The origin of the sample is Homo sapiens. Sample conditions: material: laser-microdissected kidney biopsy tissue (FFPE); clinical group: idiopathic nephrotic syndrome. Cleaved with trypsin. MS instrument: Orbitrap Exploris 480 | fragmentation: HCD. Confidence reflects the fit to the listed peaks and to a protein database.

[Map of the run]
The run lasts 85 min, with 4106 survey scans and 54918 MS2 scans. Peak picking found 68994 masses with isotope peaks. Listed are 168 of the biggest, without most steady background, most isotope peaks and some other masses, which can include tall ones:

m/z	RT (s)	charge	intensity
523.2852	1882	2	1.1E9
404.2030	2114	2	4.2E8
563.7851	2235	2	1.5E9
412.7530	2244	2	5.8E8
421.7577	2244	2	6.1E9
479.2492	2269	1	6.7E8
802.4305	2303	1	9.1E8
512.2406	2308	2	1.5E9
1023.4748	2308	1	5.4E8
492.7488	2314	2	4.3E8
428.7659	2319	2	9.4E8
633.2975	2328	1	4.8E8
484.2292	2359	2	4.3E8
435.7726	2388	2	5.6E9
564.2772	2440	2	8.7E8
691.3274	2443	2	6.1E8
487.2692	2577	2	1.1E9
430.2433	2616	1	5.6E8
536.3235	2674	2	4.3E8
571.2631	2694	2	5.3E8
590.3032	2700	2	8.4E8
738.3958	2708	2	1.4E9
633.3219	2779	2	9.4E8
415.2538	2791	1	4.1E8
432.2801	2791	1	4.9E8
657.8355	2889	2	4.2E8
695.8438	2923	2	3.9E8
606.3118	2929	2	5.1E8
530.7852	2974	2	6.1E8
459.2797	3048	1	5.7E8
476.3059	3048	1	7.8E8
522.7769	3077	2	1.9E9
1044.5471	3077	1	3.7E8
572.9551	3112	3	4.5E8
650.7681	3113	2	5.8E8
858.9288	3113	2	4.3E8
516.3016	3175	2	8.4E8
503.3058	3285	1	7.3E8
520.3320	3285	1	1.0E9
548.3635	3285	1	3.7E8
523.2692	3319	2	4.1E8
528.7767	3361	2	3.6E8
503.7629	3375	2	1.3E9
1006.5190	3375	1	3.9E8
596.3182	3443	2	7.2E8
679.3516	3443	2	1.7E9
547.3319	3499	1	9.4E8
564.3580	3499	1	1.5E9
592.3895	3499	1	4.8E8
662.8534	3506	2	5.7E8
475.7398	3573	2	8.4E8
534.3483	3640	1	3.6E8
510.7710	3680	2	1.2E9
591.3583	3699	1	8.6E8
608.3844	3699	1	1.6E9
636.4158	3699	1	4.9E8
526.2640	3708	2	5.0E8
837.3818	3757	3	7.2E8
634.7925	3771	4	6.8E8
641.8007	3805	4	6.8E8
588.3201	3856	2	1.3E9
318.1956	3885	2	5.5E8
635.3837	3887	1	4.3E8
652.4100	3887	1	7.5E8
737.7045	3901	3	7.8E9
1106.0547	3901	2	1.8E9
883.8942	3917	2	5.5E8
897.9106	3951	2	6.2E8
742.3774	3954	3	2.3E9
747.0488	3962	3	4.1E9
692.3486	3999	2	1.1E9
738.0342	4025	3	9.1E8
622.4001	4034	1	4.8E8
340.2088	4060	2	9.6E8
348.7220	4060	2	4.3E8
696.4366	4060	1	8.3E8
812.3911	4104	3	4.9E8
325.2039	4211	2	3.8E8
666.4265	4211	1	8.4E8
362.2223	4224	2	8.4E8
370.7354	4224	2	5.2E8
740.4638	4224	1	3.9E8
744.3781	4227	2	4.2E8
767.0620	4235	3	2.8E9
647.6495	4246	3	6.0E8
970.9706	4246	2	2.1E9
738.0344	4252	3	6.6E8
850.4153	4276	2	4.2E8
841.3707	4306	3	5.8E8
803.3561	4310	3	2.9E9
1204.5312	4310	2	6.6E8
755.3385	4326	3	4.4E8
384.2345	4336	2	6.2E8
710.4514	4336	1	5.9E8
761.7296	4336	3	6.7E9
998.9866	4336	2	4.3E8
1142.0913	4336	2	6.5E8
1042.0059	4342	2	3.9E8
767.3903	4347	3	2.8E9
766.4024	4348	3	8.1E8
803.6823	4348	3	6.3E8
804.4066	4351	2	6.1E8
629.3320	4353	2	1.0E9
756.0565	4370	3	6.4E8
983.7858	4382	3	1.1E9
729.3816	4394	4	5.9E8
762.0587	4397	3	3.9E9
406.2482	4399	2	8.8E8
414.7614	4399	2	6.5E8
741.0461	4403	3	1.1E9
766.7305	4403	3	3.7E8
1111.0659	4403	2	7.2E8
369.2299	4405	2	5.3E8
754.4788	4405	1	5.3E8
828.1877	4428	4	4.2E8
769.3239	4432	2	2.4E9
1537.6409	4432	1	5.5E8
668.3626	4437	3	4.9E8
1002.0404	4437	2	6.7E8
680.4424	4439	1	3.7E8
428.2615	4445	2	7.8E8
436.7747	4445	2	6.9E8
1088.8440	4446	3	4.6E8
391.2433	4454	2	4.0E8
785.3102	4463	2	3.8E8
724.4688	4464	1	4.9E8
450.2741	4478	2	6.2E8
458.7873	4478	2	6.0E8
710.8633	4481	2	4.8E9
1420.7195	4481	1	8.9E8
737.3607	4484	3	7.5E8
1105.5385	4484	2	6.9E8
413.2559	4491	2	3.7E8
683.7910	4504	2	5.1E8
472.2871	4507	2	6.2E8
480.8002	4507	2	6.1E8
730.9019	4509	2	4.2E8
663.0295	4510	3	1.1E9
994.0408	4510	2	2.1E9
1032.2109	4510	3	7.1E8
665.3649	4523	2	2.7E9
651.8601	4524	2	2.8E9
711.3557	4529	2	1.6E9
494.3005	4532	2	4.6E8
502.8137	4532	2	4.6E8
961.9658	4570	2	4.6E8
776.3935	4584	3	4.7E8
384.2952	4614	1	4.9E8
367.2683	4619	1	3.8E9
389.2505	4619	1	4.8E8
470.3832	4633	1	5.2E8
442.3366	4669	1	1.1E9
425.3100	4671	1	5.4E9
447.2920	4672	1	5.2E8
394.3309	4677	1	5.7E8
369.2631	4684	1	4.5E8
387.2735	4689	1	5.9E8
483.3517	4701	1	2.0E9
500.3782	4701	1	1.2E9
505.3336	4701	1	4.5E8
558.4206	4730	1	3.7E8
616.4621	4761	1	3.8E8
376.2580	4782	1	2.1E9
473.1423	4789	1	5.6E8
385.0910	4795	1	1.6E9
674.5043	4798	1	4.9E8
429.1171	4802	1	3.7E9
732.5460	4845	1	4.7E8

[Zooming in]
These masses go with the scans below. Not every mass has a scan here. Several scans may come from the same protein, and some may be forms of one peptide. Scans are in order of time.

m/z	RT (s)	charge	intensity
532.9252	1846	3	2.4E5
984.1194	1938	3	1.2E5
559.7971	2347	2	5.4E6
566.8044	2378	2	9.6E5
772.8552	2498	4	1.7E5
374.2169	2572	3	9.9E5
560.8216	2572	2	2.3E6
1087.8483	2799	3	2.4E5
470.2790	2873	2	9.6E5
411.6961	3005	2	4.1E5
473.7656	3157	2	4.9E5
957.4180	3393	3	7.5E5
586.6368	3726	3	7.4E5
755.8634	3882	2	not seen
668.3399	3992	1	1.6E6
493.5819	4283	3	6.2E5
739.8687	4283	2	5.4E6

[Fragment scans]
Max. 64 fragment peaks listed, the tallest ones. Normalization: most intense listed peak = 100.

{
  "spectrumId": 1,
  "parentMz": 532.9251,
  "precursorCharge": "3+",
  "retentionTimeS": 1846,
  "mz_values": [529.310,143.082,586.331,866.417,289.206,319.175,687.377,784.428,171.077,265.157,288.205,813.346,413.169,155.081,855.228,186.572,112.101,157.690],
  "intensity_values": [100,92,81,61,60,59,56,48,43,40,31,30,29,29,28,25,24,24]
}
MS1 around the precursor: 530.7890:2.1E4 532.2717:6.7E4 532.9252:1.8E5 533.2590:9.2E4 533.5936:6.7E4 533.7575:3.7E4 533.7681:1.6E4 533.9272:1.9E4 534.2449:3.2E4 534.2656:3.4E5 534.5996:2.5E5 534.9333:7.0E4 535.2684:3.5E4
Rank 1: GP[Oxidation]P[Oxidation]GESGAAGPTGPIGSR, probability 30%
Peak assignments: 143.082 a2 | 155.081 internal GP | 171.077 b2 | 265.157 y5++ | 319.175 y3 | 413.169 internal P[Oxidation]P[Oxidation]GE | 529.310 y5 | 586.331 y6 | 687.377 y7 | 784.428 y8 | 813.346 b10

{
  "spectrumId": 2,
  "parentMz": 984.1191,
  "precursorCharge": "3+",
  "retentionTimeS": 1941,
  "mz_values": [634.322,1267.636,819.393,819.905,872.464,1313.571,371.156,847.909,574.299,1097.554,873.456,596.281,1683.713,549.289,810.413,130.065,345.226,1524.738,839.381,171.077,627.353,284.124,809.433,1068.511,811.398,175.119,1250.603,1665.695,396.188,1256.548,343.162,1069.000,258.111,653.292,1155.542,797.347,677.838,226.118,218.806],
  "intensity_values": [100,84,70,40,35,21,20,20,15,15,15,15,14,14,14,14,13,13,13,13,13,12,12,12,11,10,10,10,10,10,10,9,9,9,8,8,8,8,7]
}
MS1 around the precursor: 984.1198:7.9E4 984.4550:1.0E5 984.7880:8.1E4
Rank 1: GPTGSP[Oxidation]GTSGP[Oxidation]P[Oxidation]GSAGP[Oxidation]P[Oxidation]GSP[Oxidation]GPQGSTGPQGIR, probability 30%; alternatively GP[Oxidation]TGSPGTSGP[Oxidation]P[Oxidation]GSAGP[Oxidation]P[Oxidation]GSP[Oxidation]GPQGSTGPQGIR, probability 5%
Same sequence; the site is what is uncertain.
Peak assignments (first sequence): 171.077 internal P[Oxidation]G | 175.119 y1 | 226.118 internal PQ | 258.111 internal GSP[Oxidation] | 284.124 internal GP[Oxidation]P[Oxidation] | 343.162 internal PTGS | 345.226 y3 | 371.156 internal SGP[Oxidation]P[Oxidation] | 396.188 internal P[Oxidation]GPQ | 549.289 y11++ | 627.353 y6 | 634.322 y13++ | 653.292 b8-H2O | 677.838 y14++ | 797.347 b10-H2O | 819.393 y17++ | 839.381 y18-NH3++ | 847.909 y18++ | 872.464 y9 | 1068.511 y23++ | 1097.554 y11 | 1250.603 y13-NH3 | 1256.548 b15 | 1267.636 y13 | 1313.571 b16 | 1524.738 y16 | 1665.695 b20-H2O | 1683.713 b20

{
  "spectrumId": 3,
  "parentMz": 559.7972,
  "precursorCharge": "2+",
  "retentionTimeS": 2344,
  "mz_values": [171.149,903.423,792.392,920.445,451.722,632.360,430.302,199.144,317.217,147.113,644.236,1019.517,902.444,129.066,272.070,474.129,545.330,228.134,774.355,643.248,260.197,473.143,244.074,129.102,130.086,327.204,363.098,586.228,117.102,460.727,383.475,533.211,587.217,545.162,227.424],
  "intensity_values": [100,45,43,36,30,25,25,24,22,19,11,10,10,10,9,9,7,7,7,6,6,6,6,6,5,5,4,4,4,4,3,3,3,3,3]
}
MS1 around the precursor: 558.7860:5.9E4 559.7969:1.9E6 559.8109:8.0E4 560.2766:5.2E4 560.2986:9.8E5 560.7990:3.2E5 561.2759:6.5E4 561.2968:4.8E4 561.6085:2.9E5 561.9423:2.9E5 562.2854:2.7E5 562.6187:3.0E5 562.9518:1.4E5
Rank 1: VVQC[Carbamidomethyl]SDLGLK, probability 99%
Peak assignments: 129.102 y1-H2O | 130.086 y1-NH3 | 147.113 y1 | 171.149 a2 | 199.144 b2 | 228.134 internal VQ | 260.197 y2 | 317.217 y3 | 327.204 b3 | 363.098 internal C[Carbamidomethyl]SD | 430.302 y4 | 451.722 y8-H2O++ | 460.727 y8++ | 545.330 y5 | 632.360 y6 | 792.392 y7 | 902.444 y8-H2O | 903.423 y8-NH3 | 920.445 y8 | 1019.517 y9

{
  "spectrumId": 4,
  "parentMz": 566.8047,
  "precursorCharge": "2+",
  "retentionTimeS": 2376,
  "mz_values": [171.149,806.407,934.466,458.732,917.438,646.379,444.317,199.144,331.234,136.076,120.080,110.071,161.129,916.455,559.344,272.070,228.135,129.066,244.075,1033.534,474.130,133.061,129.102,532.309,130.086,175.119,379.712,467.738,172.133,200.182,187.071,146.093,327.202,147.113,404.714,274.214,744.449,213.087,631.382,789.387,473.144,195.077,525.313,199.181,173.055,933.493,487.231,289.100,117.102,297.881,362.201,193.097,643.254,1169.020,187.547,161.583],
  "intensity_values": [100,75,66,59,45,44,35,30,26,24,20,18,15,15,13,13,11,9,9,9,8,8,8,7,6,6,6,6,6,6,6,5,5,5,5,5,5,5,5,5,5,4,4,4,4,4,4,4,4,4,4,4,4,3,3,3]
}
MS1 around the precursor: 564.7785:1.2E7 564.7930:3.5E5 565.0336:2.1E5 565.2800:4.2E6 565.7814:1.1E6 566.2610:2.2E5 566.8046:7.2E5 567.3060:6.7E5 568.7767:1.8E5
Rank 1: no reliable match

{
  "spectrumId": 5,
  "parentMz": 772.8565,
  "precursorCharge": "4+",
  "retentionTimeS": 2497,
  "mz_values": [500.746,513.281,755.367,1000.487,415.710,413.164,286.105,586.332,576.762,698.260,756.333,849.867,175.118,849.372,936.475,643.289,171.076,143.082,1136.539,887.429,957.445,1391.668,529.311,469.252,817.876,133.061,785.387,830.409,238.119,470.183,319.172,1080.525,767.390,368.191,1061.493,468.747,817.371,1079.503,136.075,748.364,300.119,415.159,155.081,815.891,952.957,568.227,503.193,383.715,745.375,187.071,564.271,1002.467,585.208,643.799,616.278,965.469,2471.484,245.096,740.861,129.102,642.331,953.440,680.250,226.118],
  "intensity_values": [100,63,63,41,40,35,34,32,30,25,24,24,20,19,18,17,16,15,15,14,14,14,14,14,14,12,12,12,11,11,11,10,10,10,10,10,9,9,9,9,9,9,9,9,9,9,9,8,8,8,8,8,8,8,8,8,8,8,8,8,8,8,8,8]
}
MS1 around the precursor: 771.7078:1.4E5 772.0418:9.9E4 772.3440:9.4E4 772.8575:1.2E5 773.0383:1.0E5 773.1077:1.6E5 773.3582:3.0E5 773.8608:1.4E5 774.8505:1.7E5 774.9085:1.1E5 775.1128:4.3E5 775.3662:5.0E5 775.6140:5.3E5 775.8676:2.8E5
Rank 1: GPQGLQGQQGGAGPTGP[Oxidation]P[Oxidation]GEP[Oxidation]GDP[Oxidation]GPM[Oxidation]GPIGSR, probability 30%; alternatively GPQGLQGQQGGAGPTGP[Oxidation]P[Oxidation]GEP[Oxidation]GDP[Oxidation]GP[Oxidation]MGPIGSR, probability 10%
Same sequence; the site is what is uncertain.
Peak assignments (first sequence): 155.081 b2 | 175.118 y1 | 226.118 internal AGP | 300.119 internal P[Oxidation]GE | 319.172 y3 | 383.715 y8-CH4SO++ | 413.164 internal P[Oxidation]P[Oxidation]GE | 415.710 y8++ | 468.747 y10-CH4SO++ | 470.183 internal P[Oxidation]GEP[Oxidation]G | 500.746 y10++ | 529.311 y5 | 564.271 b6-NH3 | 586.332 y6 | 643.289 y13++ | 748.364 b8-H2O | 817.371 y17-CH4SO++ | 817.876 y17-CH4SO++ 13C | 830.409 y8 | 849.372 y17++ | 849.867 y17++ 13C | 887.429 y9 | 1000.487 y10 | 1061.493 b12-H2O | 1079.503 b12 | 1136.539 b13 | 1391.668 b16

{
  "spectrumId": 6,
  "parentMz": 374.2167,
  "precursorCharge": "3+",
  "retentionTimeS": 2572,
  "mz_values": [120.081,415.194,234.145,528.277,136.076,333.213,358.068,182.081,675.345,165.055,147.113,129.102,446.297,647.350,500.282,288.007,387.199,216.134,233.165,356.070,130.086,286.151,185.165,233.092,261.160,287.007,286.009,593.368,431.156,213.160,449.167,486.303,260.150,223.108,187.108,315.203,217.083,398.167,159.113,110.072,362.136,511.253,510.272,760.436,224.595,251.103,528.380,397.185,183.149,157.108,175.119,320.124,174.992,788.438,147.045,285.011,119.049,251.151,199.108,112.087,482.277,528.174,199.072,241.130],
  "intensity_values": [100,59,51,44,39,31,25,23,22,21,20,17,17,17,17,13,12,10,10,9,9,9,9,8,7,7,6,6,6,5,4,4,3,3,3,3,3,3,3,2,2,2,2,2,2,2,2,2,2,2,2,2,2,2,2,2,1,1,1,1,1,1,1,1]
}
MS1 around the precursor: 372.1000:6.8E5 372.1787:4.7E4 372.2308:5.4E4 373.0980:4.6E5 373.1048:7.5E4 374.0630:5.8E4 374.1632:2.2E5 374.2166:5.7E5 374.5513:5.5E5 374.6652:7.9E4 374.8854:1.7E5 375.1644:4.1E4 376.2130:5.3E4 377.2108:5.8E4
Rank 1: REELFIVSK, probability 99%
Peak assignments: 112.087 Imm-R-NH3 | 120.081 Imm-F | 129.102 y1-H2O | 130.086 y1-NH3 | 147.113 y1 | 159.113 internal VS-CO | 185.165 internal IV-CO | 187.108 internal VS | 213.160 internal IV | 216.134 y2-H2O | 233.165 internal LF-CO | 234.145 y2 | 261.160 internal LF | 286.151 b2 | 315.203 y3-H2O | 333.213 y3 | 387.199 a3 | 397.185 b3-H2O | 398.167 b3-NH3 | 415.194 b3 | 446.297 y4 | 500.282 a4 | 510.272 b4-H2O | 511.253 b4-NH3 | 528.277 b4 | 593.368 y5 | 647.350 a5 | 675.345 b5

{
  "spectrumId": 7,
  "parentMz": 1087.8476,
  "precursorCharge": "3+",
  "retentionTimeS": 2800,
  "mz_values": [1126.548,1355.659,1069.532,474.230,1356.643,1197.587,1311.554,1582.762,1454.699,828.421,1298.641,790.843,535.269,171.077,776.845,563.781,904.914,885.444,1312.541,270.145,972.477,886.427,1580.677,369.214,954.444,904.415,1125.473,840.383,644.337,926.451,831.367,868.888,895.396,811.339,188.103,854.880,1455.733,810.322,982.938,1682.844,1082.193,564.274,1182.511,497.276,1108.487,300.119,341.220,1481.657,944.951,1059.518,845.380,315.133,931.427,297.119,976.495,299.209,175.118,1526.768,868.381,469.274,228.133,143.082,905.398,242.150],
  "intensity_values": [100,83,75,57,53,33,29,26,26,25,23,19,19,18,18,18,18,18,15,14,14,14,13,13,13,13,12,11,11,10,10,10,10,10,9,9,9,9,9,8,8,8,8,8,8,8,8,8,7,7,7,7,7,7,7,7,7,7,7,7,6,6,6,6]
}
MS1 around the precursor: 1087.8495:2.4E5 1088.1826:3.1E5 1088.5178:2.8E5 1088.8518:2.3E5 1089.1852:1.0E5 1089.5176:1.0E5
Rank 1: GP[Oxidation]SGP[Oxidation]P[Oxidation]GP[Oxidation]DGNKGEP[Oxidation]GVVGAVGTAGPSGPSGLP[Oxidation]GER, probability 70%
Peak assignments: 143.082 a2 | 171.077 b2 | 175.118 y1 | 228.133 internal VGA | 270.145 internal P[Oxidation]GV | 297.119 b4-H2O | 300.119 internal GEP[Oxidation] | 315.133 b4 | 369.214 internal P[Oxidation]GVV | 474.230 y4 | 497.276 internal P[Oxidation]GVVGA | 535.269 y11++ | 563.781 y12++ | 644.337 y6 | 790.843 b17++ | 828.421 y8 | 831.367 b18-H2O++ | 840.383 b18++ | 868.888 b19++ | 885.444 y9 | 895.396 b20-H2O++ | 904.415 b20++ | 904.914 b20++ 13C | 944.951 b21-H2O++ | 972.477 y10 | 1069.532 y11 | 1082.193 p-NH3+++ | 1125.473 b12 | 1126.548 y12 | 1182.511 b13 | 1197.587 y13 | 1298.641 y14 | 1311.554 b14 | 1355.659 y15 | 1454.699 y16 | 1580.677 b17 | 1582.762 y18

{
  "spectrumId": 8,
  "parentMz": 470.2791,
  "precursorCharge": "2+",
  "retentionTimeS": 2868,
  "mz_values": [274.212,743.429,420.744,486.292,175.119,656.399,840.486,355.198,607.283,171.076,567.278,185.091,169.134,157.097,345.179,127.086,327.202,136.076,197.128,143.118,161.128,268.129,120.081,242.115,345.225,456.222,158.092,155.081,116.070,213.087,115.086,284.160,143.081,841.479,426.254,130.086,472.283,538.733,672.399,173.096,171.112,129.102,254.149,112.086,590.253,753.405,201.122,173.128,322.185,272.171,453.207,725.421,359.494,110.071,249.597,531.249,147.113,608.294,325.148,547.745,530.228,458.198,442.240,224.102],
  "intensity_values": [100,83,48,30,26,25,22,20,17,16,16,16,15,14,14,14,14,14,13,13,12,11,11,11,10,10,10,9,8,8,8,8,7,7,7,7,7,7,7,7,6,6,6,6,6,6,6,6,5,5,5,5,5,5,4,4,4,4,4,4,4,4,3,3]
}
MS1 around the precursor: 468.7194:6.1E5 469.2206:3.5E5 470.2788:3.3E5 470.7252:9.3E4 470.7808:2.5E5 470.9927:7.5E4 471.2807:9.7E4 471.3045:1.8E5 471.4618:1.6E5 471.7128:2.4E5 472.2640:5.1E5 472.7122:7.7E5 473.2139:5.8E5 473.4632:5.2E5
Rank 1: unidentified

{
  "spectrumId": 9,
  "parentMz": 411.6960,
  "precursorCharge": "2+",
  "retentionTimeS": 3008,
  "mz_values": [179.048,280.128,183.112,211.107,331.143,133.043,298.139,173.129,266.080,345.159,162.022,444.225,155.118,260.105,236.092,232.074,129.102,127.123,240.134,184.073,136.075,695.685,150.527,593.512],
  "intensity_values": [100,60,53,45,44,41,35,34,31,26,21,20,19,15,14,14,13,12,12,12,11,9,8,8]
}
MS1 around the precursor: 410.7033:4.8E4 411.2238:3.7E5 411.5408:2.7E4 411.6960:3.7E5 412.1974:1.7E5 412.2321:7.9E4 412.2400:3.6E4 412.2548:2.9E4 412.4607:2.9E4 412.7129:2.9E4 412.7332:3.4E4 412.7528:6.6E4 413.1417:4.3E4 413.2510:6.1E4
Rank 1: VC[Carbamidomethyl]ALLSC[Carbamidomethyl], probability 98%
Peak assignments: 133.043 Imm-C(cam) | 179.048 y1 | 260.105 b2 | 266.080 y2 | 331.143 b3 | 345.159 internal C[Carbamidomethyl]AL | 444.225 b4

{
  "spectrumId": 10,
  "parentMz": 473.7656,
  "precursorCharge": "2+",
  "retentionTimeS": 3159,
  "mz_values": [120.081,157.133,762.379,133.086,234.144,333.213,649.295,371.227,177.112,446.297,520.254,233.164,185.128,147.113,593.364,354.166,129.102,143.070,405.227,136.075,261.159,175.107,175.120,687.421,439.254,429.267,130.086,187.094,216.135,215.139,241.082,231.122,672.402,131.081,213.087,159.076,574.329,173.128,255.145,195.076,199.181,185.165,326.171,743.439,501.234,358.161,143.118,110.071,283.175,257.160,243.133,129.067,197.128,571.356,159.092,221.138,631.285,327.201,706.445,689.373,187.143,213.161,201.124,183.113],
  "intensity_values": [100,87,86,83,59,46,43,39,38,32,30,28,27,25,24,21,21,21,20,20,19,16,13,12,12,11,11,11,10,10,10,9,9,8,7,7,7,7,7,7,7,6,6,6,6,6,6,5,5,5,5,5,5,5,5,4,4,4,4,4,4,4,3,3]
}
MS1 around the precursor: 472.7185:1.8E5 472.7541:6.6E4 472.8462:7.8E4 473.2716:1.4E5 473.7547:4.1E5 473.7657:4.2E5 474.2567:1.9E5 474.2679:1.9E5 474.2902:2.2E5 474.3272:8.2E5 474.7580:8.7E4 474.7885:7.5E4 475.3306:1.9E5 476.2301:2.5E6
Rank 1: EE[Dehydrated]LFIVSK, probability 45%; alternatively E[Dehydrated]ELFIVSK, probability 45%
Same sequence; the site is what is uncertain.
Peak assignments (first sequence): 120.081 Imm-F | 129.102 y1-H2O | 130.086 y1-NH3 | 147.113 y1 | 213.087 a2 | 215.139 y4-NH3++ | 216.135 y2-H2O | 234.144 y2 | 241.082 b2 | 326.171 a3 | 333.213 y3 | 354.166 b3 | 429.267 y4-NH3 | 446.297 y4 | 501.234 b4 | 593.364 y5 | 706.445 y6

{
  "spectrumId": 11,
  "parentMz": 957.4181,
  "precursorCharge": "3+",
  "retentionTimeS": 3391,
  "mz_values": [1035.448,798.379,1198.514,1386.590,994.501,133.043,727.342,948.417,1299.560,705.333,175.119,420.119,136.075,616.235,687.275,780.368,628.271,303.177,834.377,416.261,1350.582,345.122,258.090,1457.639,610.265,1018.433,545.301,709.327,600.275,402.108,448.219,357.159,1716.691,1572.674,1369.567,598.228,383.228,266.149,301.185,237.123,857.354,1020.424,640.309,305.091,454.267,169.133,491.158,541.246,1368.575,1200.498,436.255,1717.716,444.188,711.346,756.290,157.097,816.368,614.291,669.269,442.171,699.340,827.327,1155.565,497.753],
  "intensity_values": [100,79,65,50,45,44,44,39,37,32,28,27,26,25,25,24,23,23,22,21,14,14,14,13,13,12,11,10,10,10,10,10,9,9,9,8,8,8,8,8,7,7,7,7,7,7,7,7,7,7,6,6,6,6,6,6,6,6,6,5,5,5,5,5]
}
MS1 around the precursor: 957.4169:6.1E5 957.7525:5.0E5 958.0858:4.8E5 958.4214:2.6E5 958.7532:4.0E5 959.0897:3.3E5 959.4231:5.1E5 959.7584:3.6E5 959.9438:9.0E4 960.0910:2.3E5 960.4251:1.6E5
Rank 1: SPC[Carbamidomethyl]PSVVAPVC[Carbamidomethyl]GSDASTYSNEC[Carbamidomethyl]ELQR, probability 99%
Peak assignments: 133.043 Imm-C(cam) | 136.075 Imm-Y | 157.097 a2 | 175.119 y1 | 258.090 internal PC[Carbamidomethyl] | 303.177 y2 | 305.091 internal C[Carbamidomethyl]GS | 345.122 b3 | 357.159 internal PVC[Carbamidomethyl] | 383.228 internal PSVV | 416.261 y3 | 420.119 internal C[Carbamidomethyl]GSD | 442.171 b4 | 444.188 internal C[Carbamidomethyl]PSV | 454.267 internal PSVVA | 491.158 internal SNEC[Carbamidomethyl] | 541.246 internal PC[Carbamidomethyl]PSV | 545.301 y4 | 600.275 a6 | 610.265 b6-H2O | 616.235 internal PVC[Carbamidomethyl]GSD | 628.271 b6 | 640.309 internal PC[Carbamidomethyl]PSVV | 705.333 y5 | 709.327 b7-H2O | 727.342 b7 | 780.368 b8-H2O | 798.379 b8 | 816.368 y6-H2O | 834.377 y6 | 948.417 y7 | 994.501 b10 | 1035.448 y8 | 1198.514 y9 | 1299.560 y10 | 1368.575 y11-H2O | 1369.567 y11-NH3 | 1386.590 y11 | 1457.639 y12

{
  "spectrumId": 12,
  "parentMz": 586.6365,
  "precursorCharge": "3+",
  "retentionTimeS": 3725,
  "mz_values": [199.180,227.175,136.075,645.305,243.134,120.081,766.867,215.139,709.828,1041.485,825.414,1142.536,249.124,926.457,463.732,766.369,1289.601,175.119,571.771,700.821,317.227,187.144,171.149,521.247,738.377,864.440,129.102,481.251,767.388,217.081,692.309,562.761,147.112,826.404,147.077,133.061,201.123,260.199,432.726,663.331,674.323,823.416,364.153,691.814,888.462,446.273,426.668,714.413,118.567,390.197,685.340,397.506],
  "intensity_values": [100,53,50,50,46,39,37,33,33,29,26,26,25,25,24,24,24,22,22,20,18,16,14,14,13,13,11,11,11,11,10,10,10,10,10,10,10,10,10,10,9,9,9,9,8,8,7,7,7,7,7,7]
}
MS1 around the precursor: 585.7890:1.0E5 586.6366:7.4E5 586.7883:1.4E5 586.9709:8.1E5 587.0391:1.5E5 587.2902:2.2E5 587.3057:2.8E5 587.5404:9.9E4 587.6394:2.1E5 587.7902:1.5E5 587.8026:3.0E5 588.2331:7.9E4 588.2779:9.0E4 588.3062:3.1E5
Rank 1: LLLEFTDTSYEEK[Methyl]R, probability 80%; alternatively LLLEFTDTSYEE[Methyl]KR, probability 5%
Same sequence; the site is what is uncertain.
Peak assignments (first sequence): 120.081 Imm-F | 136.075 Imm-Y | 175.119 y1 | 199.180 a2 | 215.139 internal LE-CO | 217.081 internal TD | 227.175 b2 | 243.134 internal LE | 249.124 internal FT | 317.227 y2 | 364.153 internal FTD | 446.273 y3 | 463.732 y7++ | 521.247 y8++ | 562.761 y9-H2O++ | 571.771 y9++ | 645.305 y10++ | 700.821 y11-H2O++ | 709.828 y11++ | 738.377 y5 | 766.369 y12++ | 766.867 y12++ 13C | 825.414 y6 | 926.457 y7 | 1041.485 y8 | 1142.536 y9 | 1289.601 y10

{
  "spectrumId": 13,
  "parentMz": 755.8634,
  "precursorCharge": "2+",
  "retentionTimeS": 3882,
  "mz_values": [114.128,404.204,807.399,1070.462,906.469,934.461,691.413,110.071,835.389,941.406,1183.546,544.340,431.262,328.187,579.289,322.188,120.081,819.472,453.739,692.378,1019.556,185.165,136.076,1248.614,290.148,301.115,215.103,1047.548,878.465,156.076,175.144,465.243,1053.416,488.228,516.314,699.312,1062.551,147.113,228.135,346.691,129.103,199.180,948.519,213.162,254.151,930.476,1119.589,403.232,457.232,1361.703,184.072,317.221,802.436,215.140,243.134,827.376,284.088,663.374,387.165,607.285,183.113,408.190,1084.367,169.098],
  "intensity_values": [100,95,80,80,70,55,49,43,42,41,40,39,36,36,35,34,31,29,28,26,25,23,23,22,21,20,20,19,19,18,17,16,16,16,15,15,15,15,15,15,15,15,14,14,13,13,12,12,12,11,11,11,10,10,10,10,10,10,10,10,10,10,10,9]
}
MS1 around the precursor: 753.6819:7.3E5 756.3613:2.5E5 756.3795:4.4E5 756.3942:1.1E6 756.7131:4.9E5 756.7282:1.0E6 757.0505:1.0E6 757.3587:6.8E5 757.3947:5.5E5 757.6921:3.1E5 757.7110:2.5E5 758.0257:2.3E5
Rank 1: VDIIENQVM[Dioxidation]DFR, probability 90%
Peak assignments: 120.081 Imm-F | 215.103 b2 | 322.188 y2 | 328.187 b3 | 699.312 y5 | 827.376 y6 | 941.406 y7 | 1053.416 y8-NH3 | 1070.462 y8 | 1183.546 y9

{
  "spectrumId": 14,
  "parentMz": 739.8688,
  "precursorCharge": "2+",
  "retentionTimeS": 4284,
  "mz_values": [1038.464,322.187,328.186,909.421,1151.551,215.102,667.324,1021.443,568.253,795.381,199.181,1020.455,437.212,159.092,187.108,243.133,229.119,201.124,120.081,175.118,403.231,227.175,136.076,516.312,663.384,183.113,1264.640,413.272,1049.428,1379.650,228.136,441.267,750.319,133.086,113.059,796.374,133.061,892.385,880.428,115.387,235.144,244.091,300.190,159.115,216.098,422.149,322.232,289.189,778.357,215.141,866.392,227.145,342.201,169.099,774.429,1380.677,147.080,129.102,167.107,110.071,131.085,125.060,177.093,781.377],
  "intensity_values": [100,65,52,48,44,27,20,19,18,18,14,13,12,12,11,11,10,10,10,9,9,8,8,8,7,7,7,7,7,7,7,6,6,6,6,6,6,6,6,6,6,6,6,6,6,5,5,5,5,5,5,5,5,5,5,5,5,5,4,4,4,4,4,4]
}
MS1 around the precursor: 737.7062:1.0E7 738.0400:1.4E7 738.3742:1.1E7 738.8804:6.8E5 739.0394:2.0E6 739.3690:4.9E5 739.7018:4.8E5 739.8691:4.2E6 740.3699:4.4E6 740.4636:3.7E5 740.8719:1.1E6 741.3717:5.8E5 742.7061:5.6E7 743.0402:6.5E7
Relative to scan 13, this peptide measures about 31.99 Da lighter. Recurring here: scan 13's b2, b3 and y2. Moved by the same mass: scan 13's y5 to 667.324, y6 to 795.381, y7 to 909.421, y8 to 1038.464, y9 to 1151.551.
Rank 1: VDIIENQVMDFR, probability 99%
Peak assignments: 120.081 Imm-F | 175.118 y1 | 187.108 a2 | 199.181 internal II-CO | 201.124 internal DI-CO | 215.102 b2 | 216.098 internal EN-CO | 227.175 internal II | 228.136 internal QV | 229.119 internal DI | 243.133 internal IE | 244.091 internal EN | 300.190 a3 | 322.187 y2 | 328.186 b3 | 342.201 internal DII | 413.272 a4 | 437.212 y3 | 441.267 b4 | 568.253 y4 | 667.324 y5 | 778.357 y6-NH3 | 795.381 y6 | 892.385 y7-NH3 | 909.421 y7 | 1020.455 y8-H2O | 1021.443 y8-NH3 | 1038.464 y8 | 1151.551 y9 | 1264.640 y10 | 1379.650 y11

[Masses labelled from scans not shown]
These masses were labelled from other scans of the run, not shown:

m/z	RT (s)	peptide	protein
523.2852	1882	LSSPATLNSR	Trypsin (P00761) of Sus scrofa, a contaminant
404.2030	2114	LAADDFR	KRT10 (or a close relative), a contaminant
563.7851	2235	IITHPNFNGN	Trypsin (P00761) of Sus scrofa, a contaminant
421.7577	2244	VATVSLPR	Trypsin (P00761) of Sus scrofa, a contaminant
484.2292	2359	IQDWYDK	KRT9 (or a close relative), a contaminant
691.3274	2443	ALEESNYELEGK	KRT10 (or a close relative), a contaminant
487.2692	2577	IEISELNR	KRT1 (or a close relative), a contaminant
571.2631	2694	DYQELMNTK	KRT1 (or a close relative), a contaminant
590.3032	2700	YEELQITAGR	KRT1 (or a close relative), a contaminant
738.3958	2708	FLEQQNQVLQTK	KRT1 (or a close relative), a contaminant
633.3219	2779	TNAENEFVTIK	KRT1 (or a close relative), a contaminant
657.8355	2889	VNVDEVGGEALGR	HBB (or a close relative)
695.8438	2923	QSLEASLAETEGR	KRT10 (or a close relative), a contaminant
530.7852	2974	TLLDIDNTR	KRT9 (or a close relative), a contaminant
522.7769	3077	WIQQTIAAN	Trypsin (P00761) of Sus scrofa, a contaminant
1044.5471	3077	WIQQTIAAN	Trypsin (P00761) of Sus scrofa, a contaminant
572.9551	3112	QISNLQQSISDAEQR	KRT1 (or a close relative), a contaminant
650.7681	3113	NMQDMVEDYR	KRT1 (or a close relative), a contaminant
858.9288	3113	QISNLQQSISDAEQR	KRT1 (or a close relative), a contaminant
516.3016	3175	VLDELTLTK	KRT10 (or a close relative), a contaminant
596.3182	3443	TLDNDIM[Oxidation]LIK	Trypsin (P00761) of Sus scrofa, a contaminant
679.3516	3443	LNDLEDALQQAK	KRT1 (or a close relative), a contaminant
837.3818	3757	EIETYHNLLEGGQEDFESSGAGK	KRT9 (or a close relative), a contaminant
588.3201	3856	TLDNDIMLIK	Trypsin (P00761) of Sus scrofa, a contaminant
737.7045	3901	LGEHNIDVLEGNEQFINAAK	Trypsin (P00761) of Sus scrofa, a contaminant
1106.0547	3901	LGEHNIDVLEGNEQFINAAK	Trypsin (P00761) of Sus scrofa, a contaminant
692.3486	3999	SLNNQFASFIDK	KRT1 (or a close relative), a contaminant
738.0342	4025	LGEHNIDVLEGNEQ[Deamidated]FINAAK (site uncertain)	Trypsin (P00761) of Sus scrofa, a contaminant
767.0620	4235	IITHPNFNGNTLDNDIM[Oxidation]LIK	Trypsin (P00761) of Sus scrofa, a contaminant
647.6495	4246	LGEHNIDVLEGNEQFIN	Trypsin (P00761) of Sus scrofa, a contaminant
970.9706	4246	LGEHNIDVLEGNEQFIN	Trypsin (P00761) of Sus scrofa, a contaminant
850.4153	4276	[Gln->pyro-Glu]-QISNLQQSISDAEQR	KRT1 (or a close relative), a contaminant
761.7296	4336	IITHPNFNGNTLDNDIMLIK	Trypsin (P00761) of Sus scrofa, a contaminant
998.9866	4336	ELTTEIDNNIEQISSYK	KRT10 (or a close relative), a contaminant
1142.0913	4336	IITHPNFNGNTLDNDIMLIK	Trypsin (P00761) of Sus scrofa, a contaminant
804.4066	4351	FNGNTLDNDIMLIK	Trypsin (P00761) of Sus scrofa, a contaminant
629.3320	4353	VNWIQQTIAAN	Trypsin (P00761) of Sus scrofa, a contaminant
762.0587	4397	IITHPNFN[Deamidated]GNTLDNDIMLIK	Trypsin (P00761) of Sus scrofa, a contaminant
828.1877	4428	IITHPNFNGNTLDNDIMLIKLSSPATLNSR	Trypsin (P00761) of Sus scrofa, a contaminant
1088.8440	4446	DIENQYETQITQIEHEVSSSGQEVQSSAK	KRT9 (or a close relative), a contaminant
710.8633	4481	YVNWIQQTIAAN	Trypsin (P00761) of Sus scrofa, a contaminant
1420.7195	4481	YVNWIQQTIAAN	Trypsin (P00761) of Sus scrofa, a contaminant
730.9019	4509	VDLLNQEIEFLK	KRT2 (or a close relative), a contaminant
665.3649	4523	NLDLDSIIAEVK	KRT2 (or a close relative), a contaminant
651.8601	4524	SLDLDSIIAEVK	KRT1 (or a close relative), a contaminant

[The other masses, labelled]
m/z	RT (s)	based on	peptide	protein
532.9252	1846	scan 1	GP[Oxidation]P[Oxidation]GESGAAGPTGPIGSR (only a guess)	COL1A2, if the peptide is right
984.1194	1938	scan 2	GPTGSP[Oxidation]GTSGP[Oxidation]P[Oxidation]GSAGP[Oxidation]P[Oxidation]GSP[Oxidation]GPQGSTGPQGIR (only a guess)	COL5A2, if the peptide is right
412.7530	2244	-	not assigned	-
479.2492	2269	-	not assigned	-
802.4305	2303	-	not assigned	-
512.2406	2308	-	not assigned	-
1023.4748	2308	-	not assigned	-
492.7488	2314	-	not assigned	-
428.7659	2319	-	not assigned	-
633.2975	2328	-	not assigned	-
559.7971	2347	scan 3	VVQC[Carbamidomethyl]SDLGLK	BGN
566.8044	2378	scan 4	not assigned	-
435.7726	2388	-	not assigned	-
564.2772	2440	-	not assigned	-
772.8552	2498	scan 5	GPQGLQGQQGGAGPTGP[Oxidation]P[Oxidation]GEP[Oxidation]GDP[Oxidation]GPM[Oxidation]GPIGSR (only a guess)	COL5A2, if the peptide is right
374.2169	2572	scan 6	REELFIVSK	AKR1B1
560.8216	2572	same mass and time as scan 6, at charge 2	REELFIVSK	AKR1B1
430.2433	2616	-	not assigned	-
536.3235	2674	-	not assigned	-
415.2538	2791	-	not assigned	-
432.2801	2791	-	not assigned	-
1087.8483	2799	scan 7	GP[Oxidation]SGP[Oxidation]P[Oxidation]GP[Oxidation]DGNKGEP[Oxidation]GVVGAVGTAGPSGPSGLP[Oxidation]GER (uncertain)	COL1A2, if the peptide is right
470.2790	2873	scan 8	not assigned	-
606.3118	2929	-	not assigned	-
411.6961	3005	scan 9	VC[Carbamidomethyl]ALLSC[Carbamidomethyl]	AKR1B1
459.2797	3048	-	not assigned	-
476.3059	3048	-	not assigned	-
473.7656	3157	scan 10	EE[Dehydrated]LFIVSK (site uncertain)	AKR1B1
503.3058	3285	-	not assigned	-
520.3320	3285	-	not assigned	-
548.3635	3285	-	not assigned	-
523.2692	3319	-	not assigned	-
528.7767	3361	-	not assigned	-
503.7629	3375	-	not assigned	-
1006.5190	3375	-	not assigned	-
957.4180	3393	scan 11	SPC[Carbamidomethyl]PSVVAPVC[Carbamidomethyl]GSDASTYSNEC[Carbamidomethyl]ELQR	AGRN
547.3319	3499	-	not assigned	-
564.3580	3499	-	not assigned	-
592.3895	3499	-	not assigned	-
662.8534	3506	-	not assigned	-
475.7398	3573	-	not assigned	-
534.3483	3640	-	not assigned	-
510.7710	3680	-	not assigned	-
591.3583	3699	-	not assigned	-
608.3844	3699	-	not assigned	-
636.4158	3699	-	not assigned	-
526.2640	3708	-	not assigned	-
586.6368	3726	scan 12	LLLEFTDTSYEEK[Methyl]R (site uncertain)	GSTM3
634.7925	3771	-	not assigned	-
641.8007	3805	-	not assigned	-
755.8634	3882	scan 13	VDIIENQVM[Dioxidation]DFR	GSTM3
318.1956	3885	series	likely a PEG-type polymer or detergent, one of a series 44.026 Da apart in neutral mass	-
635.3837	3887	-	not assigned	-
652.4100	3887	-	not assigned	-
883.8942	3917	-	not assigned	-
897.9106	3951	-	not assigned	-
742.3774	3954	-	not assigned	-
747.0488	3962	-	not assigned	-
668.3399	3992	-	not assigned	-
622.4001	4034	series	likely a PEG-type polymer or detergent, one of a series 44.026 Da apart in neutral mass	-
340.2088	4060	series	likely a PEG-type polymer or detergent, one of a series 44.026 Da apart in neutral mass	-
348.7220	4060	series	likely a PEG-type polymer or detergent, one of a series 44.026 Da apart in neutral mass	-
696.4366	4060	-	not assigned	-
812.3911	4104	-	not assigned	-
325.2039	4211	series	likely a PEG-type polymer or detergent, one of a series 44.026 Da apart in neutral mass	-
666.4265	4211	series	likely a PEG-type polymer or detergent, one of a series 44.026 Da apart in neutral mass	-
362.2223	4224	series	likely a PEG-type polymer or detergent, one of a series 44.026 Da apart in neutral mass	-
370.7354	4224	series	likely a PEG-type polymer or detergent, one of a series 44.026 Da apart in neutral mass	-
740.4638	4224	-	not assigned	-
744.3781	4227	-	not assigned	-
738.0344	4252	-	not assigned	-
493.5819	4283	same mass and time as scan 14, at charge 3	VDIIENQVMDFR	GSTM3
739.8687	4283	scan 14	VDIIENQVMDFR	GSTM3
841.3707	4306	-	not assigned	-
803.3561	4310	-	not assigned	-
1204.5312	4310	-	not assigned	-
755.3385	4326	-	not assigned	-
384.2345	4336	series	likely a PEG-type polymer or detergent, one of a series 44.026 Da apart in neutral mass	-
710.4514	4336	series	likely a PEG-type polymer or detergent, one of a series 44.026 Da apart in neutral mass	-
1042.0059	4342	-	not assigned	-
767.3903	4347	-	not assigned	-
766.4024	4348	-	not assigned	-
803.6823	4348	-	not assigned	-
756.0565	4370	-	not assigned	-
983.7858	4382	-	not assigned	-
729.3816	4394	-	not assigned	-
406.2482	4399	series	likely a PEG-type polymer or detergent, one of a series 44.026 Da apart in neutral mass	-
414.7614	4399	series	likely a PEG-type polymer or detergent, one of a series 44.026 Da apart in neutral mass	-
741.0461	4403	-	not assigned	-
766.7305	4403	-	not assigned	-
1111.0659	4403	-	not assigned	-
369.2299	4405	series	likely a PEG-type polymer or detergent, one of a series 44.026 Da apart in neutral mass	-
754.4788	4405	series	likely a PEG-type polymer or detergent, one of a series 44.026 Da apart in neutral mass	-
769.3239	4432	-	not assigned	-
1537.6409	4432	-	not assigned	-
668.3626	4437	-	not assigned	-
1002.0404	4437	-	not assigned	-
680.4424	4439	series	likely a PEG-type polymer or detergent, one of a series 44.026 Da apart in neutral mass	-
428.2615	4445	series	likely a PEG-type polymer or detergent, one of a series 44.026 Da apart in neutral mass	-
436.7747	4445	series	likely a PEG-type polymer or detergent, one of a series 44.026 Da apart in neutral mass	-
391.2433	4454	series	likely a PEG-type polymer or detergent, one of a series 44.026 Da apart in neutral mass	-
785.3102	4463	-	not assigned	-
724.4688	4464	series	likely a PEG-type polymer or detergent, one of a series 44.026 Da apart in neutral mass	-
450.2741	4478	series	likely a PEG-type polymer or detergent, one of a series 44.026 Da apart in neutral mass	-
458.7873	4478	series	likely a PEG-type polymer or detergent, one of a series 44.026 Da apart in neutral mass	-
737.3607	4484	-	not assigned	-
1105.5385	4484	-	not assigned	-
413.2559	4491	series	likely a PEG-type polymer or detergent, one of a series 44.026 Da apart in neutral mass	-
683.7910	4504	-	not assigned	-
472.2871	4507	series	likely a PEG-type polymer or detergent, one of a series 44.026 Da apart in neutral mass	-
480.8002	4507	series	likely a PEG-type polymer or detergent, one of a series 44.026 Da apart in neutral mass	-
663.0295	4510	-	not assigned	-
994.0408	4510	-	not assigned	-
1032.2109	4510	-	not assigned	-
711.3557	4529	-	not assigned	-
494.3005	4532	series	likely a PEG-type polymer or detergent, one of a series 44.026 Da apart in neutral mass	-
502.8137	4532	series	likely a PEG-type polymer or detergent, one of a series 44.026 Da apart in neutral mass	-
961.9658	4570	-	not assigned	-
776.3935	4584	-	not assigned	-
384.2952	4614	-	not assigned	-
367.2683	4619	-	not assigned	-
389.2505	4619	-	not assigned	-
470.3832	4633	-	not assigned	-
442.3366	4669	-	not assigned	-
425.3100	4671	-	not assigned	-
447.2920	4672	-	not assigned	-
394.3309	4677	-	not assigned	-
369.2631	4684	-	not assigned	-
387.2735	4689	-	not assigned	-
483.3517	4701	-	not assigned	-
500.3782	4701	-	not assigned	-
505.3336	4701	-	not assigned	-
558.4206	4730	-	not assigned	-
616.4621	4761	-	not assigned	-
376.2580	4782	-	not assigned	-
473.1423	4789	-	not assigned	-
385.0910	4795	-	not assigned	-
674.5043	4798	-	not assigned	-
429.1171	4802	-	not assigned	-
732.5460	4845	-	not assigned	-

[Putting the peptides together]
- Scans 6, 9 and 10: 3 peptides of Aldo-keto reductase family 1 member B1 (AKR1B1, P15121). These scans cover residues 70-78 and 298-304 of its 316 residues.
- Scans 12, 13 and 14: 2 peptides of Glutathione S-transferase Mu 3 (GSTM3, P21266). These scans cover residues 23-36 and 101-112 of its 225 residues.